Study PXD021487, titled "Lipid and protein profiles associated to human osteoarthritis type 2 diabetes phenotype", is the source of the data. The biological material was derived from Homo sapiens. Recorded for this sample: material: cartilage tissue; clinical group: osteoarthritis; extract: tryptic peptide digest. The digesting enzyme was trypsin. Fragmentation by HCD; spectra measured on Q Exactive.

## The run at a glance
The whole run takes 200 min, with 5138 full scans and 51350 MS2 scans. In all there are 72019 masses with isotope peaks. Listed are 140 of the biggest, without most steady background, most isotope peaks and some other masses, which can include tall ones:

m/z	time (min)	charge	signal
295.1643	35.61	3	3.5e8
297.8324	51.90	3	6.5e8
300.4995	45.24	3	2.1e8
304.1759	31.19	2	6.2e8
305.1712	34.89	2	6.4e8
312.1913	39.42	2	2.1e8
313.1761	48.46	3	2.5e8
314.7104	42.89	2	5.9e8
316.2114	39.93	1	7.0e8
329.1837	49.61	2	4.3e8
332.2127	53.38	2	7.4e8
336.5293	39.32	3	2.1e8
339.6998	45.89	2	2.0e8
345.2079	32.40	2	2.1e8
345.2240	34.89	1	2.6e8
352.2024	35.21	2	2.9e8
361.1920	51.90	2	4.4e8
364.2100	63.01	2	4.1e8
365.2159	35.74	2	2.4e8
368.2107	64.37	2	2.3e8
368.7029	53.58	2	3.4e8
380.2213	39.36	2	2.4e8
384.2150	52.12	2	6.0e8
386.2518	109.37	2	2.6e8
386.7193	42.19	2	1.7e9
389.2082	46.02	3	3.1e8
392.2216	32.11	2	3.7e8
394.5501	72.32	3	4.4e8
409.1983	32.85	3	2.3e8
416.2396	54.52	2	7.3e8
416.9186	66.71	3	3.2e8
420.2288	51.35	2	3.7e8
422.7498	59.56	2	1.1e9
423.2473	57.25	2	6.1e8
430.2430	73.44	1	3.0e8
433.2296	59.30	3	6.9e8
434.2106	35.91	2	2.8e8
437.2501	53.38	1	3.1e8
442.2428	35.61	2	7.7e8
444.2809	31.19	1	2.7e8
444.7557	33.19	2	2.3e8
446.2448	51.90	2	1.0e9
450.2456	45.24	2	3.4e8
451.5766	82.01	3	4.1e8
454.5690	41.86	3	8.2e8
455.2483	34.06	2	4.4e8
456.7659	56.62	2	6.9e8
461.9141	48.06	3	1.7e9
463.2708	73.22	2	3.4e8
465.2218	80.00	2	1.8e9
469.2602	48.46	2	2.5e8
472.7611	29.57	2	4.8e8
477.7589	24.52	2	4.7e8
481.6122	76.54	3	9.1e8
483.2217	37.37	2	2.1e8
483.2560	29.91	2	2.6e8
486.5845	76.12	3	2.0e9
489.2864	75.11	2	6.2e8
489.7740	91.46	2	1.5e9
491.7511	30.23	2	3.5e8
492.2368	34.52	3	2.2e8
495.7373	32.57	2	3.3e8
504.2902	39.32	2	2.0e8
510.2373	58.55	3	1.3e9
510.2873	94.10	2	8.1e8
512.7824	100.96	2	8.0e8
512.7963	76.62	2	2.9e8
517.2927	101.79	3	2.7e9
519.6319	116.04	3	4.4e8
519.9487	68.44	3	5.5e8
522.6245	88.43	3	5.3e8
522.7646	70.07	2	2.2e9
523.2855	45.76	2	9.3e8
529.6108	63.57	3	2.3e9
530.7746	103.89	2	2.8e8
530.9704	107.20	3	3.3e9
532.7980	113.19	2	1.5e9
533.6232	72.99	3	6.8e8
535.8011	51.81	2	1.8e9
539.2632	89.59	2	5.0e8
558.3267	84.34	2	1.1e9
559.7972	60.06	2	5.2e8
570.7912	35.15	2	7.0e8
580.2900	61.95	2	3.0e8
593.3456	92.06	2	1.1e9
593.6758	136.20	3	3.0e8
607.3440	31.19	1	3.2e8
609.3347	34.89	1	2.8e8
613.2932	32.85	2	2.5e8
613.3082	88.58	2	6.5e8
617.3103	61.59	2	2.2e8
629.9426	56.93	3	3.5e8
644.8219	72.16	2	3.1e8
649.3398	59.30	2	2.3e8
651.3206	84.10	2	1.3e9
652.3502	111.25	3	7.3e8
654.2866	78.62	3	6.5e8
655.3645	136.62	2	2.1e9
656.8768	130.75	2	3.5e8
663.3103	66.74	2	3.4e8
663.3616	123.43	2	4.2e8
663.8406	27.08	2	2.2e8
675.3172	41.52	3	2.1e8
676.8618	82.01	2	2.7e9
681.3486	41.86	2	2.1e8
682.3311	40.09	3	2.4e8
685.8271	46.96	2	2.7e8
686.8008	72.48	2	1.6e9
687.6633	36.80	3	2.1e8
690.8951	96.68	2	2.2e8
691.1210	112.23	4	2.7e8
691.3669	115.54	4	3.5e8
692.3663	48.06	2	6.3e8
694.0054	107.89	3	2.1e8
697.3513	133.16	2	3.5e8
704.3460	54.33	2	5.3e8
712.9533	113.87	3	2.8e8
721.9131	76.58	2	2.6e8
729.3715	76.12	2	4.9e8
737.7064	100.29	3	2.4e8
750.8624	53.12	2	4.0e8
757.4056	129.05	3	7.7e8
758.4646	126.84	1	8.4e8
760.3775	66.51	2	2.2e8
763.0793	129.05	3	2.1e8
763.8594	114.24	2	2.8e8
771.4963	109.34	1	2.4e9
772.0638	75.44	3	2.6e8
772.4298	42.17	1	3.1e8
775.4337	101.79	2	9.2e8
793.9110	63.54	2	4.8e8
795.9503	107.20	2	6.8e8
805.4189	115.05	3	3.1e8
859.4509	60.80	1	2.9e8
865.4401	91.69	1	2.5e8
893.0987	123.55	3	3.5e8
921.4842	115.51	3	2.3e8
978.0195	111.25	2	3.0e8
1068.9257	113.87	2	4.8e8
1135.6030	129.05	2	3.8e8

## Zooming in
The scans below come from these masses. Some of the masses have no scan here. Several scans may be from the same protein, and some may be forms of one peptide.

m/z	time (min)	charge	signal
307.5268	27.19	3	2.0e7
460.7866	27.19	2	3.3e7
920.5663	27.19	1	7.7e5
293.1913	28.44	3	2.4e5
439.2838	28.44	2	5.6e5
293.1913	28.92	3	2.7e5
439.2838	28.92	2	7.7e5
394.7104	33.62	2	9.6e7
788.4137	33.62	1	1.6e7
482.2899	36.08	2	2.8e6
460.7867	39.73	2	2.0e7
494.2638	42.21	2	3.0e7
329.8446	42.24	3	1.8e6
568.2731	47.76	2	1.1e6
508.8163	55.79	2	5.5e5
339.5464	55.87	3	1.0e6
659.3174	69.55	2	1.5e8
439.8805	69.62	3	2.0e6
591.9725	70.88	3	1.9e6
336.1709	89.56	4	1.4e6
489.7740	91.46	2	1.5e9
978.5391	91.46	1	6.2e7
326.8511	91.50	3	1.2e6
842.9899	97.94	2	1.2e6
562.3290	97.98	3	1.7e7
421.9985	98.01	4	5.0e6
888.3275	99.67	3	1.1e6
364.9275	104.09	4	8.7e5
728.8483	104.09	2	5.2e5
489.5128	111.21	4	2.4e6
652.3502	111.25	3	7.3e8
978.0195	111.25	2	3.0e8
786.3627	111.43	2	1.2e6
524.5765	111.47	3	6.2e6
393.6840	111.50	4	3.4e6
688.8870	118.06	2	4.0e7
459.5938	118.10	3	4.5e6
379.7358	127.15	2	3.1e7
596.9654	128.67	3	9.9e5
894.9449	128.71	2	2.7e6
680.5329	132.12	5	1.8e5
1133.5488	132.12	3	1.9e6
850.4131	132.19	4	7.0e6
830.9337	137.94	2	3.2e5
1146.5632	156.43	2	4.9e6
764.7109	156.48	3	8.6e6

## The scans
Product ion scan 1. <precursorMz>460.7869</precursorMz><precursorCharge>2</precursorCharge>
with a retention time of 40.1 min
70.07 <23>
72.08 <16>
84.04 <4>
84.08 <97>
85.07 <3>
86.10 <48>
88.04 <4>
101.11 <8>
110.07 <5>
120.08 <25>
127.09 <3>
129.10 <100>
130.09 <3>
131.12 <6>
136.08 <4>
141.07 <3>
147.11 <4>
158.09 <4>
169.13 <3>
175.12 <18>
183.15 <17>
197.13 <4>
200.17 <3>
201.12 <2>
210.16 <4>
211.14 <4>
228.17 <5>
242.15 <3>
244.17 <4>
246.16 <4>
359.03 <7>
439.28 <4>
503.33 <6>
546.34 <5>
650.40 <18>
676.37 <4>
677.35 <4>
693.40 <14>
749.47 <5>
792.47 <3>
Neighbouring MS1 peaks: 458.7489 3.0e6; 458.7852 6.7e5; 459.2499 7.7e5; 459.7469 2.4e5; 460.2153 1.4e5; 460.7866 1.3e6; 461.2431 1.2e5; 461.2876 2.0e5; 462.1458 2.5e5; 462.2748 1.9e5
Fragment matches: 175.12 -> y1 +R, 546.34 -> y4 +SK(+43.01)L, 693.40 -> y5 +F, 792.47 -> y6 +V, 228.17 -> b2 +KV, 158.09 -> y1-NH3, 676.37 -> y5-NH3, 210.16 -> b2-H2O, 211.14 -> b2-NH3, 101.11 -> a1, 200.17 -> a2, 72.08 -> V immonium, 84.08 -> K-NH3 immonium, 86.10 -> L/I immonium, 120.08 -> F immonium
Ranking:
  KVFSK(+43.01)LR - more likely than not
Source protein: Fibromodulin (FMOD, Q06828), if the peptide is right

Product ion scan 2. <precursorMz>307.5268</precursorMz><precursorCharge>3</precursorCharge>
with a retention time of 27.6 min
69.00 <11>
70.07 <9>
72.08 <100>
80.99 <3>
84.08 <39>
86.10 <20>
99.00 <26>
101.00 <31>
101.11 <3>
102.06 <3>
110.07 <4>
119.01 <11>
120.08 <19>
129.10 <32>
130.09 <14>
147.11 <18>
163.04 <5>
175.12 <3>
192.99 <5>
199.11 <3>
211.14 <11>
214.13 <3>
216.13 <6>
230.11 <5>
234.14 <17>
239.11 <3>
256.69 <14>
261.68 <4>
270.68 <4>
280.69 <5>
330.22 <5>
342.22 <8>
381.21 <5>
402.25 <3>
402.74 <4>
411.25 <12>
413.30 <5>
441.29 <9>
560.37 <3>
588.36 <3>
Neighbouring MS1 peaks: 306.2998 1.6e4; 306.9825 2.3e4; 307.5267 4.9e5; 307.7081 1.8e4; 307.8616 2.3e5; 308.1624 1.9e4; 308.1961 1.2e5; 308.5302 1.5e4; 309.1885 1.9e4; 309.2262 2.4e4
Fragment matches: 147.11 -> y1 +K, 234.14 -> y2 +S, 381.21 -> y3 +F, 411.25 -> y7++, 441.29 -> b4, 270.68 -> b5++ +V, 130.09 -> y1-NH3, 216.13 -> y2-H2O, 402.25 -> y7-H2O++, 402.74 -> y7-NH3++, 261.68 -> b5-H2O++, 129.10 -> a2, 413.30 -> a4, 214.13 -> int. GR, 342.22 -> int. GRK, 72.08 -> V immonium, 84.08 -> K-NH3 immonium, 101.11 -> K immonium, 120.08 -> F immonium
Ranking:
  VGRKVFSK - almost certain
Source protein: Fibromodulin (FMOD, Q06828)

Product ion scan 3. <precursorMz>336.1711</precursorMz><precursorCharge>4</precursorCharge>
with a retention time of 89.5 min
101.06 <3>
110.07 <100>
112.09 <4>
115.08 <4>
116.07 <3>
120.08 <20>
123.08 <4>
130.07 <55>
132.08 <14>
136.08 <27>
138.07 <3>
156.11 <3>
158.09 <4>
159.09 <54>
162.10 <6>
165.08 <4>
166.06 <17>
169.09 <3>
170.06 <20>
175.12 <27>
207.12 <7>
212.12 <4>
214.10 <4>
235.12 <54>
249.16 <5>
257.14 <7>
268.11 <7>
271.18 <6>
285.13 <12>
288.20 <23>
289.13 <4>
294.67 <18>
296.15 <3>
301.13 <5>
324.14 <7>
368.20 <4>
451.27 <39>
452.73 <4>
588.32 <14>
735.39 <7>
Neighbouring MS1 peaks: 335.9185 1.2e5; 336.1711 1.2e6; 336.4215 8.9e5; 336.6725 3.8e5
Fragment matches: 175.12 -> y1 +R, 288.20 -> y2 +L, 451.27 -> y3 +Y, 588.32 -> y4 +H, 294.67 -> y4++, 735.39 -> y5 +F, 368.20 -> y5++, 235.12 -> b2 +PH, 158.09 -> y1-NH3, 271.18 -> y2-NH3, 452.73 -> y6-NH3++, 207.12 -> a2, 257.14 -> int. FH-CO, 285.13 -> int. FH, 296.15 -> int. HW-CO, 301.13 -> int. HY, 324.14 -> int. HW, 110.07 -> H immonium, 112.09 -> R-NH3 immonium, 120.08 -> F immonium, 136.08 -> Y immonium, 159.09 -> W immonium
Ranking:
  PHWWFHYLR - almost certain
Source protein: Fibromodulin (FMOD, Q06828)

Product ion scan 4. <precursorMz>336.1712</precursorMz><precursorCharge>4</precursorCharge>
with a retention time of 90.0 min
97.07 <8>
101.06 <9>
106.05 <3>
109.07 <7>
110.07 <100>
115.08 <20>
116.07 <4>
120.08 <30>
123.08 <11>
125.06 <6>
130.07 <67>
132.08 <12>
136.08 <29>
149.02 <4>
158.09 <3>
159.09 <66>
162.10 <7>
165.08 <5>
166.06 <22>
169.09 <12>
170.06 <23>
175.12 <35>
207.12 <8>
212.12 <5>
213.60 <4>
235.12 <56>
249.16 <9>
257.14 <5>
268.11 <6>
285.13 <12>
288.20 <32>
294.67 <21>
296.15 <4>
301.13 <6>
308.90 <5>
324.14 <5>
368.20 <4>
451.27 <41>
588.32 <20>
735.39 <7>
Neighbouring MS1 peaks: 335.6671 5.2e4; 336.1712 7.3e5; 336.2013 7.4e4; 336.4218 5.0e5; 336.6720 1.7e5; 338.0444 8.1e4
Same precursor as scan 3. Recurring here: scan 3's b2, y1, y2, y3, y4, y4++, y5 and y5++.
Fragment matches: 175.12 -> y1 +R, 288.20 -> y2 +L, 451.27 -> y3 +Y, 588.32 -> y4 +H, 294.67 -> y4++, 735.39 -> y5 +F, 368.20 -> y5++, 235.12 -> b2 +PH, 158.09 -> y1-NH3, 207.12 -> a2, 257.14 -> int. FH-CO, 285.13 -> int. FH, 296.15 -> int. HW-CO, 301.13 -> int. HY, 324.14 -> int. HW, 110.07 -> H immonium, 120.08 -> F immonium, 136.08 -> Y immonium, 159.09 -> W immonium
Ranking:
  PHWWFHYLR - almost certain
Source protein: Fibromodulin (FMOD, Q06828)

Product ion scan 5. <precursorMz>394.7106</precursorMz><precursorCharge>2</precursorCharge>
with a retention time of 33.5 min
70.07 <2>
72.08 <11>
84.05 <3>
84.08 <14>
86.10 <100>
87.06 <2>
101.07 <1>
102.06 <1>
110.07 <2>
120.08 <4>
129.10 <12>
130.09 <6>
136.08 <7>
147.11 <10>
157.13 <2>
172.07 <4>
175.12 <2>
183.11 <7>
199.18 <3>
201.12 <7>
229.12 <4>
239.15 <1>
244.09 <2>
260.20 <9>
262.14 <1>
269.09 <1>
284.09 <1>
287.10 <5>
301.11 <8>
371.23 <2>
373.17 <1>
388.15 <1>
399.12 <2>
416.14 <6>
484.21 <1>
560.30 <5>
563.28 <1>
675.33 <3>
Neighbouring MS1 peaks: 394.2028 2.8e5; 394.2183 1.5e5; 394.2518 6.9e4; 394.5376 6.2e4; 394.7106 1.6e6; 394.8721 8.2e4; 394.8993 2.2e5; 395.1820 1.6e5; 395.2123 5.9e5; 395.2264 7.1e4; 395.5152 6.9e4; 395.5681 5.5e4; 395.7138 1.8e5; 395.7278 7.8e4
Fragment matches: 147.11 -> y1 +K, 260.20 -> y2 +I, 560.30 -> y5 +GNE, 675.33 -> y6 +D, 229.12 -> b2 +LD, 129.10 -> y1-H2O, 130.09 -> y1-NH3, 371.23 -> y3-H2O, 201.12 -> a2, 172.07 -> int. GN, 244.09 -> int. NE, 287.10 -> int. DGN, 301.11 -> int. GNE, 416.14 -> int. DGNE, 84.05 -> E-H2O immonium, 84.08 -> K-NH3 immonium, 86.10 -> L/I immonium, 87.06 -> N immonium, 102.06 -> E immonium
Ranking:
  LDGNEIK - almost certain
Source protein: Fibromodulin (FMOD, Q06828) (or a close relative)

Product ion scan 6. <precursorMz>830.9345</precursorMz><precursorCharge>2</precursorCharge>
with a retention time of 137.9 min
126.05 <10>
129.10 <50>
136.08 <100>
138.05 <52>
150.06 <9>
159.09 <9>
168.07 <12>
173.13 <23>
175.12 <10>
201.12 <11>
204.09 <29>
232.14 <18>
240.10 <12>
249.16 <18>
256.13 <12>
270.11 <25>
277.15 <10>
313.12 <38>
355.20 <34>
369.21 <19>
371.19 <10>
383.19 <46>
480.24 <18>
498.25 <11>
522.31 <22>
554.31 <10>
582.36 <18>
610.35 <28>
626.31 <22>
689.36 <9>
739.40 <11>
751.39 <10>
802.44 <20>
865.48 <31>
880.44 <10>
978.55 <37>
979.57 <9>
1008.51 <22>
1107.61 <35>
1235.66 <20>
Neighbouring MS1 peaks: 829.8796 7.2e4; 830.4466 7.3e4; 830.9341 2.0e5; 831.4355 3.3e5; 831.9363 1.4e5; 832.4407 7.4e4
Fragment matches: 150.06 -> y1 +M, 313.12 -> y2 +Y, 610.35 -> b6, 865.48 -> b9 +PSA, 978.55 -> b10 +L, 1107.61 -> b11 +E, 554.31 -> b11++, 1235.66 -> b12 +Q, 480.24 -> b5-NH3, 582.36 -> a6, 256.13 -> int. PSA, 270.11 -> int. PDG, 355.20 -> int. GLPS, 369.21 -> int. LPSA, 371.19 -> int. LEQ, 383.19 -> int. PDGL, 498.25 -> int. PSALE, 626.31 -> int. PSALEQ, 136.08 -> Y immonium
Ranking:
  KVPDGLPSALEQLYM - almost certain
Source protein: Fibromodulin (FMOD, Q06828)

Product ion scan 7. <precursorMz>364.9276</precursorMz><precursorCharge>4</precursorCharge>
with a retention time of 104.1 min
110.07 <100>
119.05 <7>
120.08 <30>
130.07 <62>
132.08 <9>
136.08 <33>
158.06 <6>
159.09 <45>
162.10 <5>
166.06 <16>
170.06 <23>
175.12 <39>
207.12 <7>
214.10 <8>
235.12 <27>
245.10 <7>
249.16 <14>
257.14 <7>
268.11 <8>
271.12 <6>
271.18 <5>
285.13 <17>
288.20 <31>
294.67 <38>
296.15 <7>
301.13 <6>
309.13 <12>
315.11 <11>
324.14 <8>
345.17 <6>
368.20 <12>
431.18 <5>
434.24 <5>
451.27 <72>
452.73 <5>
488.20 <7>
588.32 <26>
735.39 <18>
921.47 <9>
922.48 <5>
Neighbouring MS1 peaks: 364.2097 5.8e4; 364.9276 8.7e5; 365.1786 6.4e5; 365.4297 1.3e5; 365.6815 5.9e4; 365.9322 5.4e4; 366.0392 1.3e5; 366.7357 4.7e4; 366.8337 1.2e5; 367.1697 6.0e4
Against scan 4, this peptide measures about 115.03 Da heavier. The peaks in common include that scan's y1, y2, y3, y4, y4++, y5 and y5++.
Fragment matches: 175.12 -> y1 +R, 288.20 -> y2 +L, 451.27 -> y3 +Y, 588.32 -> y4 +H, 294.67 -> y4++, 735.39 -> y5 +F, 368.20 -> y5++, 921.47 -> y6 +W, 271.18 -> y2-NH3, 434.24 -> y3-NH3, 452.73 -> y6-NH3++, 207.12 -> int. PH-CO, 235.12 -> int. PH, 257.14 -> int. FH-CO, 285.13 -> int. FH, 296.15 -> int. HW-CO, 301.13 -> int. HY, 324.14 -> int. HW, 110.07 -> H immonium, 120.08 -> F immonium, 136.08 -> Y immonium, 159.09 -> W immonium
Ranking:
  DPHWWFHYLR - almost certain
Source protein: Fibromodulin (FMOD, Q06828)

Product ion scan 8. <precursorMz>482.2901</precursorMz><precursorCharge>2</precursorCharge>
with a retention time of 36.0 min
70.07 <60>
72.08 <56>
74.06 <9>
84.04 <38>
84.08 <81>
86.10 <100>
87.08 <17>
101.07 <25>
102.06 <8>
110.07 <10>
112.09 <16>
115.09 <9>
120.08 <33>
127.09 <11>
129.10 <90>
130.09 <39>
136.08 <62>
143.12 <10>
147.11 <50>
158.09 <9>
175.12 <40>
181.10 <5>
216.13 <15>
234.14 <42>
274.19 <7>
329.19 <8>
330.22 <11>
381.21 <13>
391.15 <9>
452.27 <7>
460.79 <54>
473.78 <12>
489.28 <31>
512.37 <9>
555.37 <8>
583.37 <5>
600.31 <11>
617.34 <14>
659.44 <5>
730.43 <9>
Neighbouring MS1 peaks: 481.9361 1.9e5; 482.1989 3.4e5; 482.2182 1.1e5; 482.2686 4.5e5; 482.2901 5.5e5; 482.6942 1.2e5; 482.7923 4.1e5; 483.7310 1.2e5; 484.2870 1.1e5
Fragment matches: 147.11 -> y1 +K, 234.14 -> y2 +S, 381.21 -> y3 +F, 583.37 -> b5, 730.43 -> b6 +F, 130.09 -> y1-NH3, 216.13 -> y2-H2O, 129.10 -> a2, 555.37 -> a5, 473.78 -> precursor-NH3++, 72.08 -> V immonium, 84.08 -> K-NH3 immonium, 112.09 -> R-NH3 immonium, 120.08 -> F immonium
Ranking:
  VGRK(+43.01)VFSK - less likely
  (+43.01)-VGRKVFSK - less likely
The peaks do not settle the modification site.
Source protein: Fibromodulin (FMOD, Q06828), if the peptide is right

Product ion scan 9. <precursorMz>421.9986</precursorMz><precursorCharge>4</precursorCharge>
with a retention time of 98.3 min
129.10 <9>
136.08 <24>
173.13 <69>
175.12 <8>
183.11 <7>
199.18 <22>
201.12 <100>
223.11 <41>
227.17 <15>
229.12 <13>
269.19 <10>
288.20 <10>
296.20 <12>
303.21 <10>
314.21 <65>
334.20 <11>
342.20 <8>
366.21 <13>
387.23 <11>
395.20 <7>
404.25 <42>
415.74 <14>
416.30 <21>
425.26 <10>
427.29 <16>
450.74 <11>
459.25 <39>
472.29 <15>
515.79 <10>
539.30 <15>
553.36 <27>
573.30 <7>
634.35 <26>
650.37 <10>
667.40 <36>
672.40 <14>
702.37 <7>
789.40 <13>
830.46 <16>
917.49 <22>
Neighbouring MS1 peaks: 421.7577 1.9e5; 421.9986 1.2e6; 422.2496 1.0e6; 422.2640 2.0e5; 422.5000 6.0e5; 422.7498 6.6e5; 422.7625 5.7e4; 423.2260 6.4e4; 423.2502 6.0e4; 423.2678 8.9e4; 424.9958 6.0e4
Fragment matches: 303.21 -> y2 +RK, 416.30 -> y3 +L, 553.36 -> y4 +H, 667.40 -> y5 +N, 334.20 -> y5++, 830.46 -> y6 +Y, 415.74 -> y6++, 917.49 -> y7 +S, 459.25 -> y7++, 515.79 -> y8++ +L, 573.30 -> y9++ +D, 201.12 -> b2 +SL, 314.21 -> b3 +I, 427.29 -> b4 +L, 129.10 -> y1-H2O, 650.37 -> y5-NH3, 450.74 -> y7-NH3++, 183.11 -> b2-H2O, 296.20 -> b3-H2O, 173.13 -> a2, 199.18 -> int. LI-CO, 227.17 -> int. LI, 229.12 -> int. LD, 342.20 -> int. LLD, 136.08 -> Y immonium
Ranking:
  SLILLDLSYNHLRK - almost certain
Source protein: Fibromodulin (FMOD, Q06828)

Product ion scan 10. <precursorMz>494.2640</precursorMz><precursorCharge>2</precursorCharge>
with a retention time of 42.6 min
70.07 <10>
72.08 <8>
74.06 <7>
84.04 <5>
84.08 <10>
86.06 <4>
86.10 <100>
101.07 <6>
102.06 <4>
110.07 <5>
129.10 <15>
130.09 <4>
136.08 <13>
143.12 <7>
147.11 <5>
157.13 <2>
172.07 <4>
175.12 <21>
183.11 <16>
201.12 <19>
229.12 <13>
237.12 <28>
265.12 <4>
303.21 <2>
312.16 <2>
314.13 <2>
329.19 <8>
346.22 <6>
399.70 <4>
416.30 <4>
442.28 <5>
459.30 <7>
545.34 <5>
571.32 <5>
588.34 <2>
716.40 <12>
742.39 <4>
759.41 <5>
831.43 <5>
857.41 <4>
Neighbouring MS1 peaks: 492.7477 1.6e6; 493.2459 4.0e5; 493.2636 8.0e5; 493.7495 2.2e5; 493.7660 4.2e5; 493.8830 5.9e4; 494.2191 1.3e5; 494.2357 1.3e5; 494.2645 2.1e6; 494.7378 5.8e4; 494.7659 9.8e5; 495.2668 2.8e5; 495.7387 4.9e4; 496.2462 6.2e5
Against scan 5, this peptide measures about 199.11 Da heavier. Recurring here: that scan's b2. Moved by the same mass: scan 5's y1 to 346.22 (y2 here), y2 to 459.30 (y3 here), y5 to 759.41 (y6 here).
Fragment matches: 175.12 -> y1 +R, 346.22 -> y2 +K(+43.01), 459.30 -> y3 +I, 588.34 -> y4 +E, 759.41 -> y6 +GN, 229.12 -> b2 +LD, 329.19 -> y2-NH3, 442.28 -> y3-NH3, 571.32 -> y4-NH3, 742.39 -> y6-NH3, 857.41 -> y7-NH3, 201.12 -> a2, 172.07 -> int. GN, 84.04 -> E-H2O immonium, 86.10 -> L/I immonium, 102.06 -> E immonium
Ranking:
  LDGNEIK(+43.01)R - highly likely
Source protein: Fibromodulin (FMOD, Q06828)

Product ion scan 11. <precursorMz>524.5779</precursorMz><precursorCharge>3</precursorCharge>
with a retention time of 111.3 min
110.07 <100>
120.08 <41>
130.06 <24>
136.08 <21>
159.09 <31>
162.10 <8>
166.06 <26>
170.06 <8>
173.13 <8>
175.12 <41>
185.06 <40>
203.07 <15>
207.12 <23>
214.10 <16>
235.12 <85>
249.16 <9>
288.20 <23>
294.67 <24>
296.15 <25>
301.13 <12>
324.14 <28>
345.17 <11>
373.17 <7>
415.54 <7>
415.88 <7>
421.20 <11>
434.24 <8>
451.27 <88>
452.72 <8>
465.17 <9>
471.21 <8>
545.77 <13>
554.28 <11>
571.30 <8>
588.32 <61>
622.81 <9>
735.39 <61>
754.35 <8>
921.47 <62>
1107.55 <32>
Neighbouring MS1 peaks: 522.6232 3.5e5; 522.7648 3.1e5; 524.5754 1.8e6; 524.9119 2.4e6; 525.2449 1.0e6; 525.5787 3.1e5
Against scan 7, this peptide measures about 115.03 Da heavier. Shared peaks include that scan's y1, y2, y3, y4, y4++, y5 and y6.
Fragment matches: 175.12 -> y1 +R, 288.20 -> y2 +L, 451.27 -> y3 +Y, 588.32 -> y4 +H, 294.67 -> y4++, 735.39 -> y5 +F, 921.47 -> y6 +W, 1107.55 -> y7 +W, 554.28 -> y7++, 622.81 -> y8++ +H, 415.54 -> y8+++, 465.17 -> b4, 434.24 -> y3-NH3, 571.30 -> y4-NH3, 452.72 -> y6-NH3++, 545.77 -> y7-NH3++, 203.07 -> a2, 207.12 -> int. PH-CO, 235.12 -> int. PH, 296.15 -> int. HW-CO, 301.13 -> int. HY, 324.14 -> int. HW, 345.17 -> int. WW-CO, 373.17 -> int. WW, 421.20 -> int. PHW, 471.21 -> int. WFH, 110.07 -> H immonium, 120.08 -> F immonium, 136.08 -> Y immonium, 159.09 -> W immonium, 415.88 -> y8+++ isotope
Ranking:
  DDPHWWFHYLR - almost certain
Source protein: Fibromodulin (FMOD, Q06828)

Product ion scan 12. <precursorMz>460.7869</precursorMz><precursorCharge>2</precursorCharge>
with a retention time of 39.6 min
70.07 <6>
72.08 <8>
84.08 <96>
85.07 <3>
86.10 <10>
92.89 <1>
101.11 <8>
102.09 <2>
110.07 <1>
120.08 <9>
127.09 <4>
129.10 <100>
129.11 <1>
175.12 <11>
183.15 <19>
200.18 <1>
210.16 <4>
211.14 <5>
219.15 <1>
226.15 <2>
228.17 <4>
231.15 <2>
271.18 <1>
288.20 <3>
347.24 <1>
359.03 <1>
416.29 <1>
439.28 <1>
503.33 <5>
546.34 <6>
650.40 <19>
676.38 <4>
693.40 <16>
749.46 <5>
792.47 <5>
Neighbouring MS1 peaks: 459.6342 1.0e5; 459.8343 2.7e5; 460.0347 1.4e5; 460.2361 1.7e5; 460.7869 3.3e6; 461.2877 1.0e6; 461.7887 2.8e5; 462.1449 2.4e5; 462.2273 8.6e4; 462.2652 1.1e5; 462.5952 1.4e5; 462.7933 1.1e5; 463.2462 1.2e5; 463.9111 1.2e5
Fragment matches: 175.12 -> y1 +R, 288.20 -> y2 +L, 546.34 -> y4 +SK(+43.01), 693.40 -> y5 +F, 792.47 -> y6 +V, 228.17 -> b2 +KV, 271.18 -> y2-NH3, 676.38 -> y5-NH3, 210.16 -> b2-H2O, 211.14 -> b2-NH3, 101.11 -> a1, 200.18 -> a2, 347.24 -> a3, 72.08 -> V immonium, 84.08 -> K-NH3 immonium, 86.10 -> L/I immonium, 120.08 -> F immonium, 129.11 -> R immonium
Ranking:
  KVFSK(+43.01)LR - more likely than not
Source protein: Fibromodulin (FMOD, Q06828), if the peptide is right

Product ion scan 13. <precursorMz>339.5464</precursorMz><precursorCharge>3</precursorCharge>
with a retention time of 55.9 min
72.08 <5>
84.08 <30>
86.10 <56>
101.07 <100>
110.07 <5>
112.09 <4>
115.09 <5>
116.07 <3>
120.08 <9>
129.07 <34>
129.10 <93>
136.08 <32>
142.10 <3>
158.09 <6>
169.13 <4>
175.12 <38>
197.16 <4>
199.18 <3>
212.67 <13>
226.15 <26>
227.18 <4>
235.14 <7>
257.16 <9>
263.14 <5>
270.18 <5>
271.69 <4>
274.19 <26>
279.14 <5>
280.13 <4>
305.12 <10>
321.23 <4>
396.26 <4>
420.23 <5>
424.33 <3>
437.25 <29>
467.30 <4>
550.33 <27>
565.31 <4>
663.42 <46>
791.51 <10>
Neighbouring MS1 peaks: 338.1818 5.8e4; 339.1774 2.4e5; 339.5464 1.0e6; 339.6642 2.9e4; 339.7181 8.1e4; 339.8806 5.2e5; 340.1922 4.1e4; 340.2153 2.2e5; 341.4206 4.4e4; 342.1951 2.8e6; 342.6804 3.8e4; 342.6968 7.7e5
Fragment matches: 175.12 -> y1 +R, 274.19 -> y2 +V, 437.25 -> y3 +Y, 550.33 -> y4 +L, 663.42 -> y5 +L, 791.51 -> y6 +K, 396.26 -> y6++, 129.07 -> b2 +GA, 467.30 -> b5 +PKL, 158.09 -> y1-NH3, 257.16 -> y2-NH3, 420.23 -> y3-NH3, 101.07 -> a2, 199.18 -> int. LL-CO, 226.15 -> int. PK, 227.18 -> int. LL, 235.14 -> int. YV-CO, 263.14 -> int. YV, 72.08 -> V immonium, 84.08 -> K-NH3 immonium, 86.10 -> L/I immonium, 112.09 -> R-NH3 immonium, 136.08 -> Y immonium
Ranking:
  GAPKLLYVR - almost certain
Source protein: Fibromodulin (FMOD, Q06828)

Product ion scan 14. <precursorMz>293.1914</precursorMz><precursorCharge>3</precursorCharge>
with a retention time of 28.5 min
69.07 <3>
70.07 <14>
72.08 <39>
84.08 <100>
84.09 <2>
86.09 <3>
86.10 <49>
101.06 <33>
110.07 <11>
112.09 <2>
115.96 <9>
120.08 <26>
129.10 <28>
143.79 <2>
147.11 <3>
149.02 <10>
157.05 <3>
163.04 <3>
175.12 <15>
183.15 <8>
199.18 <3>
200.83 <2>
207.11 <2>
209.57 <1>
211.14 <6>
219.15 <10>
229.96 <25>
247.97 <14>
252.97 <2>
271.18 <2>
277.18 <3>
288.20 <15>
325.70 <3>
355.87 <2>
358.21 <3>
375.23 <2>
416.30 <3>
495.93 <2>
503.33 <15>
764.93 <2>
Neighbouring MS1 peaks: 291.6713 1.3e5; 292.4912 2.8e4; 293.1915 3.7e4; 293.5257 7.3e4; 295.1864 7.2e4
Fragment matches: 175.12 -> y1 +R, 288.20 -> y2 +L, 416.30 -> y3 +K, 503.33 -> y4 +S, 325.70 -> y5++ +F, 271.18 -> y2-NH3, 211.14 -> b2-NH3, 358.21 -> b3-NH3, 72.08 -> V immonium, 84.08 -> K-NH3 immonium, 86.10 -> L/I immonium, 112.09 -> R-NH3 immonium, 120.08 -> F immonium
Ranking:
  KVFSKLR - almost certain
Source protein: Fibromodulin (FMOD, Q06828)

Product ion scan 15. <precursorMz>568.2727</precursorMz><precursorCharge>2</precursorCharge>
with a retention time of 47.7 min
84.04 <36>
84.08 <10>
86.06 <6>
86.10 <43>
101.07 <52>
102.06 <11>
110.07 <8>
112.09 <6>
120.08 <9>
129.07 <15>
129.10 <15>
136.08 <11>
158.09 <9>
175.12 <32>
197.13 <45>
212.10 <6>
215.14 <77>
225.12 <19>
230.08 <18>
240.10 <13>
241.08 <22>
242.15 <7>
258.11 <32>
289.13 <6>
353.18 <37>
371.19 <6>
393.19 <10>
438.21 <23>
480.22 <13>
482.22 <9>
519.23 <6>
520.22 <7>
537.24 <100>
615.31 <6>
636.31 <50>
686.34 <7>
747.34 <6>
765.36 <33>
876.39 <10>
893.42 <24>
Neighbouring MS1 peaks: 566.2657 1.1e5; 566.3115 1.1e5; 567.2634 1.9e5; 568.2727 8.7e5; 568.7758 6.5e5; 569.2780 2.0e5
Fragment matches: 175.12 -> y1 +R, 393.19 -> y3 +SM, 480.22 -> y4 +S, 537.24 -> y5 +G, 636.31 -> y6 +V, 765.36 -> y7 +E, 893.42 -> y8 +Q, 371.19 -> b3 +EIQ, 158.09 -> y1-NH3, 289.13 -> y2-NH3, 519.23 -> y5-H2O, 520.22 -> y5-NH3, 747.34 -> y7-H2O, 876.39 -> y8-NH3, 438.21 -> y8-H2O++, 225.12 -> b2-H2O, 353.18 -> b3-H2O, 482.22 -> b4-H2O, 102.06 -> a1, 215.14 -> a2, 240.10 -> int. QE-H2O, 242.15 -> int. IQ, 258.11 -> int. QE, 84.04 -> E-H2O immonium, 86.10 -> L/I immonium, 101.07 -> Q immonium, 112.09 -> R-NH3 immonium
Ranking:
  EIQEVGSSMR - almost certain
Source protein: Fibromodulin (FMOD, Q06828)

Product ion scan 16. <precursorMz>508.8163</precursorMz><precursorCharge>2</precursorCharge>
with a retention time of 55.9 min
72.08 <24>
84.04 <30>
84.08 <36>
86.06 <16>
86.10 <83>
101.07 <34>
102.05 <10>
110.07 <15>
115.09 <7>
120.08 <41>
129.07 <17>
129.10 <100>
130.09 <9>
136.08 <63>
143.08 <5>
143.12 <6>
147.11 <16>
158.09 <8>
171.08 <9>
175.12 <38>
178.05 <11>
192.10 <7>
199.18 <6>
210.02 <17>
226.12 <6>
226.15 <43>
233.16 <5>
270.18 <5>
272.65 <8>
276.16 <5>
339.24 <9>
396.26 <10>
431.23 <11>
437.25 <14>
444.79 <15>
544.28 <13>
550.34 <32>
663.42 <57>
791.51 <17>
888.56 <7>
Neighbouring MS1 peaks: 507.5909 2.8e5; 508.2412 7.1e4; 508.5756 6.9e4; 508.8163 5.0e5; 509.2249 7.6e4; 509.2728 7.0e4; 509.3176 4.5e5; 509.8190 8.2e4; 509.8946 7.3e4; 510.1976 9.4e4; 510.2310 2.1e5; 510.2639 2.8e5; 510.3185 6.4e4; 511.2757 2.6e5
Same neutral mass as scan 13, at another charge and at about the same time. Recurring here: scan 13's b2, y1, y3, y4, y5, y6 and y6++.
Fragment matches: 175.12 -> y1 +R, 437.25 -> y3 +YV, 550.34 -> y4 +L, 663.42 -> y5 +L, 791.51 -> y6 +K, 396.26 -> y6++, 888.56 -> y7 +P, 444.79 -> y7++, 129.07 -> b2 +GA, 226.12 -> b3 +P, 158.09 -> y1-NH3, 101.07 -> a2, 226.15 -> int. PK, 339.24 -> int. PKL, 72.08 -> V immonium, 84.08 -> K-NH3 immonium, 86.10 -> L/I immonium, 136.08 -> Y immonium
Ranking:
  GAPKLLYVR - almost certain
Source protein: Fibromodulin (FMOD, Q06828)

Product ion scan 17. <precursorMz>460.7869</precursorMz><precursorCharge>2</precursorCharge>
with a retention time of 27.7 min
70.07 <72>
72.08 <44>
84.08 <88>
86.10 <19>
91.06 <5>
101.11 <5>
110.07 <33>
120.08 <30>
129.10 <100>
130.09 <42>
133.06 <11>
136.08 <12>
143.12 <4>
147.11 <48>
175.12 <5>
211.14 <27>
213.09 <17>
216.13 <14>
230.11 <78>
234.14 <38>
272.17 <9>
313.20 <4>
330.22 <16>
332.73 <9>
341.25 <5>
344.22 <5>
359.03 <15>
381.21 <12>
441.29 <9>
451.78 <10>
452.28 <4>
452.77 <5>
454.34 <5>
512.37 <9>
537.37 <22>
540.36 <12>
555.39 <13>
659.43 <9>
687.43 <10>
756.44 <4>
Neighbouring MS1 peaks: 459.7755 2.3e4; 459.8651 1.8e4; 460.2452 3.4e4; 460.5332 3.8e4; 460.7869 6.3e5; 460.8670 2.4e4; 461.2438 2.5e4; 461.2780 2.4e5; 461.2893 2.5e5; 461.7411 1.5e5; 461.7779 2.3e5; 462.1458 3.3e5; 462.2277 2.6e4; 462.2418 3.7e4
The same neutral mass as scan 2, at another charge and at about the same time. Recurring here: scan 2's b4, y1, y2 and y3.
Fragment matches: 147.11 -> y1 +K, 234.14 -> y2 +S, 381.21 -> y3 +F, 313.20 -> b3 +VGR, 441.29 -> b4 +K, 540.36 -> b5 +V, 687.43 -> b6 +F, 344.22 -> b6++, 130.09 -> y1-NH3, 216.13 -> y2-H2O, 756.44 -> b7-H2O, 129.10 -> a2, 512.37 -> a5, 659.43 -> a6, 451.78 -> precursor-H2O++, 452.28 -> precursor-NH3++, 72.08 -> V immonium, 84.08 -> K-NH3 immonium, 101.11 -> K immonium, 120.08 -> F immonium
Ranking:
  VGRKVFSK - almost certain
Source protein: Fibromodulin (FMOD, Q06828)

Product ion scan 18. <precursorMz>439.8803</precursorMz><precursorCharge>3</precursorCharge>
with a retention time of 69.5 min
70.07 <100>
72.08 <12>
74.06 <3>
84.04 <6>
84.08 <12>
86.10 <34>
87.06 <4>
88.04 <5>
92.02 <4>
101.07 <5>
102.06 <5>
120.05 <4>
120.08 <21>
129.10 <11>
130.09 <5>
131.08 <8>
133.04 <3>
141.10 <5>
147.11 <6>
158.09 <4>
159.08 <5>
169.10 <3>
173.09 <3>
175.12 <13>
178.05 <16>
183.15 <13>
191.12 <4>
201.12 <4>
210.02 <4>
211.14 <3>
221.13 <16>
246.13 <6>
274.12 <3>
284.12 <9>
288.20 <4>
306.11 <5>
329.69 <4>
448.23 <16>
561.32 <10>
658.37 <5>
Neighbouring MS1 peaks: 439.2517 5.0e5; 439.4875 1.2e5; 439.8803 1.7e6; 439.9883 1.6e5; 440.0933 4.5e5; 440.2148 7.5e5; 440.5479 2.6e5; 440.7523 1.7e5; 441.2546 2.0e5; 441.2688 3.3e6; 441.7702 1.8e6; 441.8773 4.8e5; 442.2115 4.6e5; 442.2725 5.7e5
Fragment matches: 175.12 -> y1 +R, 288.20 -> y2 +L, 448.23 -> y3 +C(+57.02), 561.32 -> y4 +L, 658.37 -> y5 +P, 329.69 -> y5++, 159.08 -> b2 +SA, 306.11 -> b3 +M(+15.99), 158.09 -> y1-NH3, 131.08 -> a2, 141.10 -> int. PA-CO, 169.10 -> int. PA, 183.15 -> int. PL-CO, 211.14 -> int. PL, 246.13 -> int. LC(+57.02)-CO, 274.12 -> int. LC(+57.02), 284.12 -> int. PAD, 70.07 -> P immonium, 86.10 -> L/I immonium, 88.04 -> D immonium, 133.04 -> C(cam) immonium
Ranking:
  SAM(+15.99)PADAPLC(+57.02)LR - almost certain
Source protein: Fibromodulin (FMOD, Q06828)

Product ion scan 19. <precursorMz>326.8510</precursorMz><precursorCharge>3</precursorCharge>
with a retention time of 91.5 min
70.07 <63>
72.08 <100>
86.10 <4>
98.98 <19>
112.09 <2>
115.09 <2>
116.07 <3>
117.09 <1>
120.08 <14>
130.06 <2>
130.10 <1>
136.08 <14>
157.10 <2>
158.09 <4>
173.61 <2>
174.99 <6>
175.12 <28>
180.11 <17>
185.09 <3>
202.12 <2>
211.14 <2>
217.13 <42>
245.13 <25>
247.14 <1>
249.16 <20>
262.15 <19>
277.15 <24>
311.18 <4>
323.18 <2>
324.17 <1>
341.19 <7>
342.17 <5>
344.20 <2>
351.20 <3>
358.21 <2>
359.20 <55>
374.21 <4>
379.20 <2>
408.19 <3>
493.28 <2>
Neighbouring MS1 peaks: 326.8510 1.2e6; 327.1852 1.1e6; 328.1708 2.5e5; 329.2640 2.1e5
Fragment matches: 175.12 -> y1 +R, 262.15 -> y2 +S, 359.20 -> y3 +P, 180.11 -> y3++, 277.15 -> b2 +YL, 374.21 -> b3 +P, 158.09 -> y1-NH3, 245.13 -> y2-NH3, 341.19 -> y3-H2O, 342.17 -> y3-NH3, 249.16 -> a2, 157.10 -> int. PS-CO, 185.09 -> int. PS, 211.14 -> int. LP, 247.14 -> int. FV, 344.20 -> int. PFV, 358.21 -> int. LPF, 70.07 -> P immonium, 72.08 -> V immonium, 86.10 -> L/I immonium, 112.09 -> R-NH3 immonium, 120.08 -> F immonium, 136.08 -> Y immonium
Ranking:
  YLPFVPSR - almost certain
Source protein: Fibromodulin (FMOD, Q06828)

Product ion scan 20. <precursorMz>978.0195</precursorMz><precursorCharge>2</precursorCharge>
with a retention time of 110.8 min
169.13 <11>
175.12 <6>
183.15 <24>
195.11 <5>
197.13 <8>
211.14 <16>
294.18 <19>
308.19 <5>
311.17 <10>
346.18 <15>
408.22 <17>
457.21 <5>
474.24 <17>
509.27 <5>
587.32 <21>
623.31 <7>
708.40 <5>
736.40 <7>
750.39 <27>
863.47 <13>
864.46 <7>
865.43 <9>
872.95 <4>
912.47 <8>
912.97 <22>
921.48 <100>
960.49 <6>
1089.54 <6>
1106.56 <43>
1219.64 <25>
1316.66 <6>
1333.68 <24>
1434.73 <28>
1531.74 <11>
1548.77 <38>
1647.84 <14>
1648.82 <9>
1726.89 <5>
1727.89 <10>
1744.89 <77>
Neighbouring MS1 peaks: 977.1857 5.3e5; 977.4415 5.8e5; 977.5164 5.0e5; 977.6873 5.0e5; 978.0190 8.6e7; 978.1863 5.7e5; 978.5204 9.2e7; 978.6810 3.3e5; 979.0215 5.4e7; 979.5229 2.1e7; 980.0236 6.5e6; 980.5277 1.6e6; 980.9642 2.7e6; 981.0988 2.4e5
Fragment matches: 175.12 -> y1 +R, 346.18 -> y3 +GN, 474.24 -> y4 +Q, 587.32 -> y5 +L, 750.39 -> y6 +Y, 863.47 -> y7 +L, 1106.56 -> y9 +EN, 1219.64 -> y10 +L, 1333.68 -> y11 +N, 1434.73 -> y12 +T, 1548.77 -> y13 +N, 1647.84 -> y14 +V, 1744.89 -> y15 +P, 872.95 -> y15++, 921.48 -> y16++ +P, 211.14 -> b2 +IP, 308.19 -> b3 +P, 736.40 -> b7, 457.21 -> y4-NH3, 960.49 -> y8-NH3, 1089.54 -> y9-NH3, 1316.66 -> y11-NH3, 1531.74 -> y13-NH3, 1726.89 -> y15-H2O, 912.47 -> y16-H2O++, 912.97 -> y16-NH3++, 183.15 -> a2, 708.40 -> a7, 169.13 -> int. PV-CO, 195.11 -> int. PP, 197.13 -> int. PV, 294.18 -> int. PPV, 311.17 -> int. PVN, 408.22 -> int. PPVN, 509.27 -> int. PPVNT, 623.31 -> int. PPVNTN, 1727.89 -> y15-H2O isotope
Ranking:
  IPPVNTNLENLYLQGNR - almost certain
Source protein: Fibromodulin (FMOD, Q06828)

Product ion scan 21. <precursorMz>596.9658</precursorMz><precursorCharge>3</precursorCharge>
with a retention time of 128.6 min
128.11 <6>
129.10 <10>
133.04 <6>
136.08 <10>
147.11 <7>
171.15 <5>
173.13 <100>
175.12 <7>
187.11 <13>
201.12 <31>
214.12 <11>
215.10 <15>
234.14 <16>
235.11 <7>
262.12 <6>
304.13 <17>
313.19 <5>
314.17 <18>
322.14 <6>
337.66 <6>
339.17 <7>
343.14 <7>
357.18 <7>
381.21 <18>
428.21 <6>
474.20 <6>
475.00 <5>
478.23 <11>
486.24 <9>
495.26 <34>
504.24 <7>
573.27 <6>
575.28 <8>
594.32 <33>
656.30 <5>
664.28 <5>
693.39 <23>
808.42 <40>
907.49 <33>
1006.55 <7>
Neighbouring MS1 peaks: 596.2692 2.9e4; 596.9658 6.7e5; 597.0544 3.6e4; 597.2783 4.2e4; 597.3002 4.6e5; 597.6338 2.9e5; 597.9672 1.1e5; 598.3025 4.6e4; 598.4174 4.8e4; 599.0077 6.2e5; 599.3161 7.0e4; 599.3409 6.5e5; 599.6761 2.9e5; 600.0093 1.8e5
Fragment matches: 147.11 -> y1 +K, 234.14 -> y2 +S, 381.21 -> y3 +F, 495.26 -> y4 +N, 594.32 -> y5 +V, 693.39 -> y6 +V, 808.42 -> y7 +D, 907.49 -> y8 +V, 1006.55 -> y9 +V, 201.12 -> b2 +SI, 129.10 -> y1-H2O, 478.23 -> y4-NH3, 357.18 -> b4-H2O, 504.24 -> b5-H2O, 664.28 -> b6-H2O, 173.13 -> a2, 187.11 -> int. VD-CO, 214.12 -> int. VN, 215.10 -> int. VD, 235.11 -> int. SF, 262.12 -> int. NF, 304.13 -> int. SSF-H2O, 313.19 -> int. VVN, 314.17 -> int. VVD, 322.14 -> int. SSF, 428.21 -> int. DVVN, 133.04 -> C(cam) immonium
Ranking:
  SISSFC(+57.02)TVVDVVNFSK - almost certain
Source protein: Fibromodulin (FMOD, Q06828)

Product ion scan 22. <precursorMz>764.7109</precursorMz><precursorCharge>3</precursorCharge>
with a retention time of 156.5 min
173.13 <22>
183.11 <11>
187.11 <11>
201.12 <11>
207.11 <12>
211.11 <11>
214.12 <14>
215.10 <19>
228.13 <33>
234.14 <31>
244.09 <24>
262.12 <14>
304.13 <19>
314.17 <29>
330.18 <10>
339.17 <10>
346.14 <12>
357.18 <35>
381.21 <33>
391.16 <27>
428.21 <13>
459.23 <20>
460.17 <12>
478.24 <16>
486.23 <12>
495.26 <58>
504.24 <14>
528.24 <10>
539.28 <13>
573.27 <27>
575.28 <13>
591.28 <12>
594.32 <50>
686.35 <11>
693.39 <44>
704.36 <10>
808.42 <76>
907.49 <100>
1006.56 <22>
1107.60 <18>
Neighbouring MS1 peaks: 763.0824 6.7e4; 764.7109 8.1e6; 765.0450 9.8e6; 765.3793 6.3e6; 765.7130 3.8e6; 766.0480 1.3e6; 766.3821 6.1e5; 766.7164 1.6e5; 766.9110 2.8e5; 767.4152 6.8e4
Against scan 21, the neutral mass is about 503.24 Da heavier. Recurring here: that scan's y2, y3, y4, y5, y6, y7, y8 and y9. Moved by the same mass: scan 21's b2 to 704.36 (b6 here).
Fragment matches: 234.14 -> y2 +SK, 381.21 -> y3 +F, 495.26 -> y4 +N, 594.32 -> y5 +V, 693.39 -> y6 +V, 808.42 -> y7 +D, 907.49 -> y8 +V, 1006.56 -> y9 +V, 1107.60 -> y10 +T, 228.13 -> b2 +IN, 357.18 -> b3 +E, 504.24 -> b4 +F, 591.28 -> b5 +S, 704.36 -> b6 +I, 211.11 -> b2-NH3, 339.17 -> b3-H2O, 486.23 -> b4-H2O, 573.27 -> b5-H2O, 686.35 -> b6-H2O, 173.13 -> int. SI-CO, 183.11 -> int. SI-H2O, 187.11 -> int. VD-CO, 201.12 -> int. SI, 214.12 -> int. VN, 215.10 -> int. VD, 244.09 -> int. NE, 262.12 -> int. NF, 314.17 -> int. VVD, 391.16 -> int. NEF, 428.21 -> int. DVVN
Ranking:
  INEFSISSFC(+57.02)TVVDVVNFSK - almost certain
Source protein: Fibromodulin (FMOD, Q06828)

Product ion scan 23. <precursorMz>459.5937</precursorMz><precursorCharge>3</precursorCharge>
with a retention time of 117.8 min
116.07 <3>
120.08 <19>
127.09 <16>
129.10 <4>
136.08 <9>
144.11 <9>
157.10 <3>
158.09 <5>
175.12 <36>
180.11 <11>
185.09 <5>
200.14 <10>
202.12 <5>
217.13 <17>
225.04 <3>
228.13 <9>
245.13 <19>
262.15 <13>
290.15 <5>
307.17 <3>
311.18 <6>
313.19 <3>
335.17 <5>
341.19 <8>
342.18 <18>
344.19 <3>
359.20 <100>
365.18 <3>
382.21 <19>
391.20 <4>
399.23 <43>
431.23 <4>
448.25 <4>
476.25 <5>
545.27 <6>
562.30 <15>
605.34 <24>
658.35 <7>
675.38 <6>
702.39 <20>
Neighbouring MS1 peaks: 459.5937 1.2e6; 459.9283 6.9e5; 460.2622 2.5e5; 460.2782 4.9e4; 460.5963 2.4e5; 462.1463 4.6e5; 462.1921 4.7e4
Relative to scan 19, the neutral mass is about 398.23 Da heavier. Recurring here: scan 19's y1, y2, y3 and y3++. Shifted by that mass: scan 19's b2 to 675.38 (b5 here).
Fragment matches: 175.12 -> y1 +R, 262.15 -> y2 +S, 359.20 -> y3 +P, 180.11 -> y3++, 605.34 -> y5 +FV, 702.39 -> y6 +P, 228.13 -> b2 +NL, 399.23 -> b3 +K(+43.01), 562.30 -> b4 +Y, 675.38 -> b5 +L, 158.09 -> y1-NH3, 245.13 -> y2-NH3, 341.19 -> y3-H2O, 342.18 -> y3-NH3, 382.21 -> b3-NH3, 545.27 -> b4-NH3, 658.35 -> b5-NH3, 200.14 -> a2, 157.10 -> int. PS-CO, 185.09 -> int. PS, 307.17 -> int. K(+43.01)Y-CO, 335.17 -> int. K(+43.01)Y, 344.19 -> int. PFV, 431.23 -> int. FVPS, 448.25 -> int. LK(+43.01)Y, 120.08 -> F immonium, 136.08 -> Y immonium
Ranking:
  NLK(+43.01)YLPFVPSR - highly likely
Source protein: Fibromodulin (FMOD, Q06828)

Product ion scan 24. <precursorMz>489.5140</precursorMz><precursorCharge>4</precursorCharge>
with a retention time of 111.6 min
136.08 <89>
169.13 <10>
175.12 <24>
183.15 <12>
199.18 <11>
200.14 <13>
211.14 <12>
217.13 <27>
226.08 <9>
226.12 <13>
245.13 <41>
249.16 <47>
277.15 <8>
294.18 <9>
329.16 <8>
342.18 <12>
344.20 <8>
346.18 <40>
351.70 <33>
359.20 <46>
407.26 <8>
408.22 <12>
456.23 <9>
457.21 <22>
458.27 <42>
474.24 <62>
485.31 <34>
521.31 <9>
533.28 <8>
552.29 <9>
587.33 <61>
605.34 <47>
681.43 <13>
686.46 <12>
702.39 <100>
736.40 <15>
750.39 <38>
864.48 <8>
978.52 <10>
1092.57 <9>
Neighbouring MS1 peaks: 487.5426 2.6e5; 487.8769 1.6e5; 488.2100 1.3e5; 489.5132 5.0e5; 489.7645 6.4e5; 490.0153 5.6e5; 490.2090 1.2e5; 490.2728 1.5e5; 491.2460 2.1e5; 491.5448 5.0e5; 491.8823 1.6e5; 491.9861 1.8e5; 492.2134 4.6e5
The same neutral mass as scan 20, in a different charge state. Recurring here: scan 20's b2, b7, y1, y3, y4, y5 and y6.
Fragment matches: 175.12 -> y1 +R, 346.18 -> y3 +GN, 474.24 -> y4 +Q, 587.33 -> y5 +L, 750.39 -> y6 +Y, 211.14 -> b2 +IP, 407.26 -> b4 +PV, 521.31 -> b5 +N, 736.40 -> b7 +TN, 978.52 -> b9 +LE, 1092.57 -> b10 +N, 329.16 -> y3-NH3, 456.23 -> y4-H2O, 457.21 -> y4-NH3, 183.15 -> a2, 249.16 -> int. LY-CO, 277.15 -> int. LY, 294.18 -> int. PPV, 408.22 -> int. PPVN, 136.08 -> Y immonium
Ranking:
  IPPVNTNLENLYLQGNR - almost certain
Source protein: Fibromodulin (FMOD, Q06828)

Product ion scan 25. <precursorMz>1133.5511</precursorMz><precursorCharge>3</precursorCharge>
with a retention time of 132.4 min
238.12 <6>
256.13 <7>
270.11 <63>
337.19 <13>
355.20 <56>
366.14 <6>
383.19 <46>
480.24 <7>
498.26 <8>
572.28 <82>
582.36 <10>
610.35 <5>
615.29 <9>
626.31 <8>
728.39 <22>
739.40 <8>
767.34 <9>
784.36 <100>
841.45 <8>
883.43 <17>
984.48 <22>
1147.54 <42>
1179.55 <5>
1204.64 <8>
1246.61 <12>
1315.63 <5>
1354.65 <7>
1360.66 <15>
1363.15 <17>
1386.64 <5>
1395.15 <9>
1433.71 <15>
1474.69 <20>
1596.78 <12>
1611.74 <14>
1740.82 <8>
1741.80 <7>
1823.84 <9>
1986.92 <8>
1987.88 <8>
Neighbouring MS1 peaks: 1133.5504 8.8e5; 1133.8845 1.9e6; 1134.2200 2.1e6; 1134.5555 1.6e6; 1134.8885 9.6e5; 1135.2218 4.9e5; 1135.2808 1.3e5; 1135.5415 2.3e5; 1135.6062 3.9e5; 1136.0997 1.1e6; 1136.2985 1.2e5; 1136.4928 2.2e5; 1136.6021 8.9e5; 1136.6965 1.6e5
Fragment matches: 572.28 -> y4, 784.36 -> y6 +PD, 883.43 -> y7 +V, 984.48 -> y8 +T, 1147.54 -> y9 +Y, 1246.61 -> y10 +V, 1360.66 -> y11 +N, 1474.69 -> y12 +N, 1611.74 -> y13 +H, 1395.15 -> y23++, 767.34 -> y6-NH3, 615.29 -> y10-NH3++, 1823.84 -> y15-CH4SO, 1363.15 -> y23-CH4SO++, 1386.64 -> y23-NH3++, 480.24 -> b5-NH3, 238.12 -> int. PSA-H2O, 256.13 -> int. PSA, 270.11 -> int. PDG, 355.20 -> int. GLPS, 383.19 -> int. PDGL, 626.31 -> int. PSALEQ
Ranking:
  KVPDGLPSALEQLYM(+15.99)EHNNVYTVPDSYFR - highly likely
Source protein: Fibromodulin (FMOD, Q06828)

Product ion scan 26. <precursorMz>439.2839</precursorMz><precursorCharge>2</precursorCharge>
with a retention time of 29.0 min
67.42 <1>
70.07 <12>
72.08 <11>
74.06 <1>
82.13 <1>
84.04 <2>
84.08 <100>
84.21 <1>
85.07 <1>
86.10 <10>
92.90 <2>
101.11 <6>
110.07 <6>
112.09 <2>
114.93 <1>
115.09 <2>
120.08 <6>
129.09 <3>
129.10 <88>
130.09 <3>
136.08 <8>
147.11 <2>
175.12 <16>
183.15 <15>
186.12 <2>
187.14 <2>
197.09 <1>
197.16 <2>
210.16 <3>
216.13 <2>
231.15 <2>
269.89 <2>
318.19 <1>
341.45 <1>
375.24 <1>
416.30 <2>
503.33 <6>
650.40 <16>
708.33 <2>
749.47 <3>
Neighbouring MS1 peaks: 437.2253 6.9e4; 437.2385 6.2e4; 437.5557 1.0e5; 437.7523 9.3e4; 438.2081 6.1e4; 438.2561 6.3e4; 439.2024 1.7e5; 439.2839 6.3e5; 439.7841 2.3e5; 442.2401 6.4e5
Same neutral mass as scan 14, in a different charge state and at about the same time. Recurring here: scan 14's y1, y3 and y4.
Fragment matches: 175.12 -> y1 +R, 416.30 -> y3 +KL, 503.33 -> y4 +S, 650.40 -> y5 +F, 749.47 -> y6 +V, 375.24 -> b3 +KVF, 210.16 -> b2-H2O, 101.11 -> a1, 72.08 -> V immonium, 84.08 -> K-NH3 immonium, 86.10 -> L/I immonium, 112.09 -> R-NH3 immonium, 120.08 -> F immonium
Ranking:
  KVFSKLR - almost certain
Source protein: Fibromodulin (FMOD, Q06828)

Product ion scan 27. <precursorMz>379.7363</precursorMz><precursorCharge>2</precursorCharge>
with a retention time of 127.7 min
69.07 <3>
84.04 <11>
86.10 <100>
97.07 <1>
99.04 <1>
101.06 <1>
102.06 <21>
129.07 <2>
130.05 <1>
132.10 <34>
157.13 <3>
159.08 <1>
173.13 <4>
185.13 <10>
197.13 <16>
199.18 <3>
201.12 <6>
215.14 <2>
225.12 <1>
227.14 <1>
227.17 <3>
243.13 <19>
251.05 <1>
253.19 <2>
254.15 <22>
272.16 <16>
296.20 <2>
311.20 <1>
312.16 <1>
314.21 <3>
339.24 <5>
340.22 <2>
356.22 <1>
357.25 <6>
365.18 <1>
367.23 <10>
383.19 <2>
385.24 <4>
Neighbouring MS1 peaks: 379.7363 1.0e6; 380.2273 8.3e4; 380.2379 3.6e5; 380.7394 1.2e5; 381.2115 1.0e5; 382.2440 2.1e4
Fragment matches: 132.10 -> y1 +I, 185.13 -> b2 +LA, 272.16 -> b3 +S, 385.24 -> b4 +L, 243.13 -> y2-H2O, 356.22 -> y3-H2O, 254.15 -> b3-H2O, 367.23 -> b4-H2O, 157.13 -> a2, 357.25 -> a4, 159.08 -> int. AS, 173.13 -> int. SL-CO, 199.18 -> int. LI-CO, 201.12 -> int. SL, 227.17 -> int. LI, 296.20 -> int. SLI-H2O, 314.21 -> int. SLI, 84.04 -> E-H2O immonium, 86.10 -> L/I immonium, 102.06 -> E immonium
Ranking:
  LASLIEI - more likely than not
Source protein: Fibromodulin (FMOD, Q06828) (or a close relative), if the peptide is right

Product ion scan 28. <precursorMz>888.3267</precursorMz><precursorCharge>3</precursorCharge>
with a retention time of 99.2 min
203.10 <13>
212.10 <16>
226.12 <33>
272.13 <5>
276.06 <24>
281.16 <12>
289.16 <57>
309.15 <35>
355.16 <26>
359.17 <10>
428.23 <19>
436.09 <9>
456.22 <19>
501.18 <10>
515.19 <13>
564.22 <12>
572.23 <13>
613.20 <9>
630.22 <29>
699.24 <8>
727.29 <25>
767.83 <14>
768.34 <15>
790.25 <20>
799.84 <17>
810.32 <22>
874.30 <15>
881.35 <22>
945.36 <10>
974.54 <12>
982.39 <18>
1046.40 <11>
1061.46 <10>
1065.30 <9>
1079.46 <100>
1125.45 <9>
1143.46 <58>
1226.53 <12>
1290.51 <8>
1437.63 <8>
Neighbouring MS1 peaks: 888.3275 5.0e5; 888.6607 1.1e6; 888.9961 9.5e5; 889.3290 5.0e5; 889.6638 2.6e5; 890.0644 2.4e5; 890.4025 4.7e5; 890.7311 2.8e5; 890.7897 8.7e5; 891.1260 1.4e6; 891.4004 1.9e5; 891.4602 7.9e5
Fragment matches: 289.16 -> y2 +NR, 564.22 -> y4 +C(+57.02)D, 727.29 -> y5 +Y, 945.36 -> y7 +AM(+15.99), 1046.40 -> y8 +T, 1143.46 -> y9 +P, 572.23 -> y9++, 1290.51 -> y10 +F, 799.84 -> y13++ +PPN, 276.06 -> b2 +DC(+57.02), 501.18 -> b4 +PQ, 630.22 -> b5 +E, 790.25 -> b6 +C(+57.02), 1065.30 -> b8 +DC(+57.02), 272.13 -> y2-NH3, 810.32 -> y6-CH4SO, 515.19 -> y8-NH3++, 1079.46 -> y9-CH4SO, 1125.45 -> y9-H2O, 1226.53 -> y10-CH4SO, 767.83 -> y13-CH4SO++, 613.20 -> b5-NH3, 212.10 -> int. PN, 226.12 -> int. PQ, 309.15 -> int. PPN, 355.16 -> int. PQE, 359.17 -> int. PNF, 436.09 -> int. C(+57.02)DC(+57.02), 456.22 -> int. PPNF, 768.34 -> y13-CH4SO++ isotope
Ranking:
  DC(+57.02)PQEC(+57.02)DC(+57.02)PPNFPTAM(+15.99)YC(+57.02)DNR - almost certain
Source protein: Fibromodulin (FMOD, Q06828)

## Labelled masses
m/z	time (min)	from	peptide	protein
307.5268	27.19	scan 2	VGRKVFSK	FMOD
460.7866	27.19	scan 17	VGRKVFSK	FMOD
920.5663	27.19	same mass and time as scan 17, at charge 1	VGRKVFSK	FMOD
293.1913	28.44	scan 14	KVFSKLR	FMOD
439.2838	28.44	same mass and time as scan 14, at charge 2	KVFSKLR	FMOD
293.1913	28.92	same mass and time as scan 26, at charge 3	KVFSKLR	FMOD
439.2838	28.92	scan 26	KVFSKLR	FMOD
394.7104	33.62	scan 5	LDGNEIK	FMOD (or a close relative)
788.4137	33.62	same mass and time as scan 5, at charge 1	LDGNEIK	FMOD (or a close relative)
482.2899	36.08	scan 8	VGRK(+43.01)VFSK (only a guess)	FMOD, if the peptide is right
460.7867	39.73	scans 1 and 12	KVFSK(+43.01)LR (uncertain)	FMOD, if the peptide is right
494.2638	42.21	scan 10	LDGNEIK(+43.01)R	FMOD
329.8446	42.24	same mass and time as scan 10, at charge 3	LDGNEIK(+43.01)R	FMOD
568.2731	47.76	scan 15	EIQEVGSSMR	FMOD
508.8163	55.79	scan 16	GAPKLLYVR	FMOD
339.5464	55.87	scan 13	GAPKLLYVR	FMOD
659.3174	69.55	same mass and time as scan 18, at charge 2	SAM(+15.99)PADAPLC(+57.02)LR	FMOD
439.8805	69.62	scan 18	SAM(+15.99)PADAPLC(+57.02)LR	FMOD
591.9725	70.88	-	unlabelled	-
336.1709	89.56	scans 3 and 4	PHWWFHYLR	FMOD
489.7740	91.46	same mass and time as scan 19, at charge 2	YLPFVPSR	FMOD
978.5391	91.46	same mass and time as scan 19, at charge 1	YLPFVPSR	FMOD
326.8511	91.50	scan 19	YLPFVPSR	FMOD
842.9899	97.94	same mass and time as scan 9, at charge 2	SLILLDLSYNHLRK	FMOD
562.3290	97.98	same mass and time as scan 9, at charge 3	SLILLDLSYNHLRK	FMOD
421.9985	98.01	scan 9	SLILLDLSYNHLRK	FMOD
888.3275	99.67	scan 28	DC(+57.02)PQEC(+57.02)DC(+57.02)PPNFPTAM(+15.99)YC(+57.02)DNR	FMOD
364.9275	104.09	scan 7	DPHWWFHYLR	FMOD
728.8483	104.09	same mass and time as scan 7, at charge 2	DPHWWFHYLR	FMOD
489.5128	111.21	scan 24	IPPVNTNLENLYLQGNR	FMOD
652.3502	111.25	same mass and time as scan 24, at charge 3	IPPVNTNLENLYLQGNR	FMOD
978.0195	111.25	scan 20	IPPVNTNLENLYLQGNR	FMOD
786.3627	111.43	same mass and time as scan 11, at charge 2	DDPHWWFHYLR	FMOD
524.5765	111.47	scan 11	DDPHWWFHYLR	FMOD
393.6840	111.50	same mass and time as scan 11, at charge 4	DDPHWWFHYLR	FMOD
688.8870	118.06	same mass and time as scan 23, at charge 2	NLK(+43.01)YLPFVPSR	FMOD
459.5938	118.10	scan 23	NLK(+43.01)YLPFVPSR	FMOD
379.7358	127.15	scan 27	LASLIEI (uncertain)	FMOD (or a close relative), if the peptide is right
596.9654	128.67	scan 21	SISSFC(+57.02)TVVDVVNFSK	FMOD
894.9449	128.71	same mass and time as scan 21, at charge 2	SISSFC(+57.02)TVVDVVNFSK	FMOD
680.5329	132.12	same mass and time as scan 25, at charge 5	KVPDGLPSALEQLYM(+15.99)EHNNVYTVPDSYFR	FMOD
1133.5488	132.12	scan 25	KVPDGLPSALEQLYM(+15.99)EHNNVYTVPDSYFR	FMOD
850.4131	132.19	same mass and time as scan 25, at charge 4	KVPDGLPSALEQLYM(+15.99)EHNNVYTVPDSYFR	FMOD
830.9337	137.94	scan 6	KVPDGLPSALEQLYM	FMOD
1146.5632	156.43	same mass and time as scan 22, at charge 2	INEFSISSFC(+57.02)TVVDVVNFSK	FMOD
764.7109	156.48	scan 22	INEFSISSFC(+57.02)TVVDVVNFSK	FMOD

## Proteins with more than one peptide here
- Scans 2, 3, 4, 5, 6, 7, 9, 10, 11, 13, 14, 15, 16, 17, 18, 19, 20, 21, 22, 23, 24, 25, 26 and 28: 19 peptides of Fibromodulin (FMOD, Q06828). These scans cover residues 22-32, 75-106, 146-155, 211-220, 224-274, 308-344 and 350-369 of its 376 residues. 1 of the peptides could also come from a close relative. Scans 1, 8, 12 and 27 may belong here too.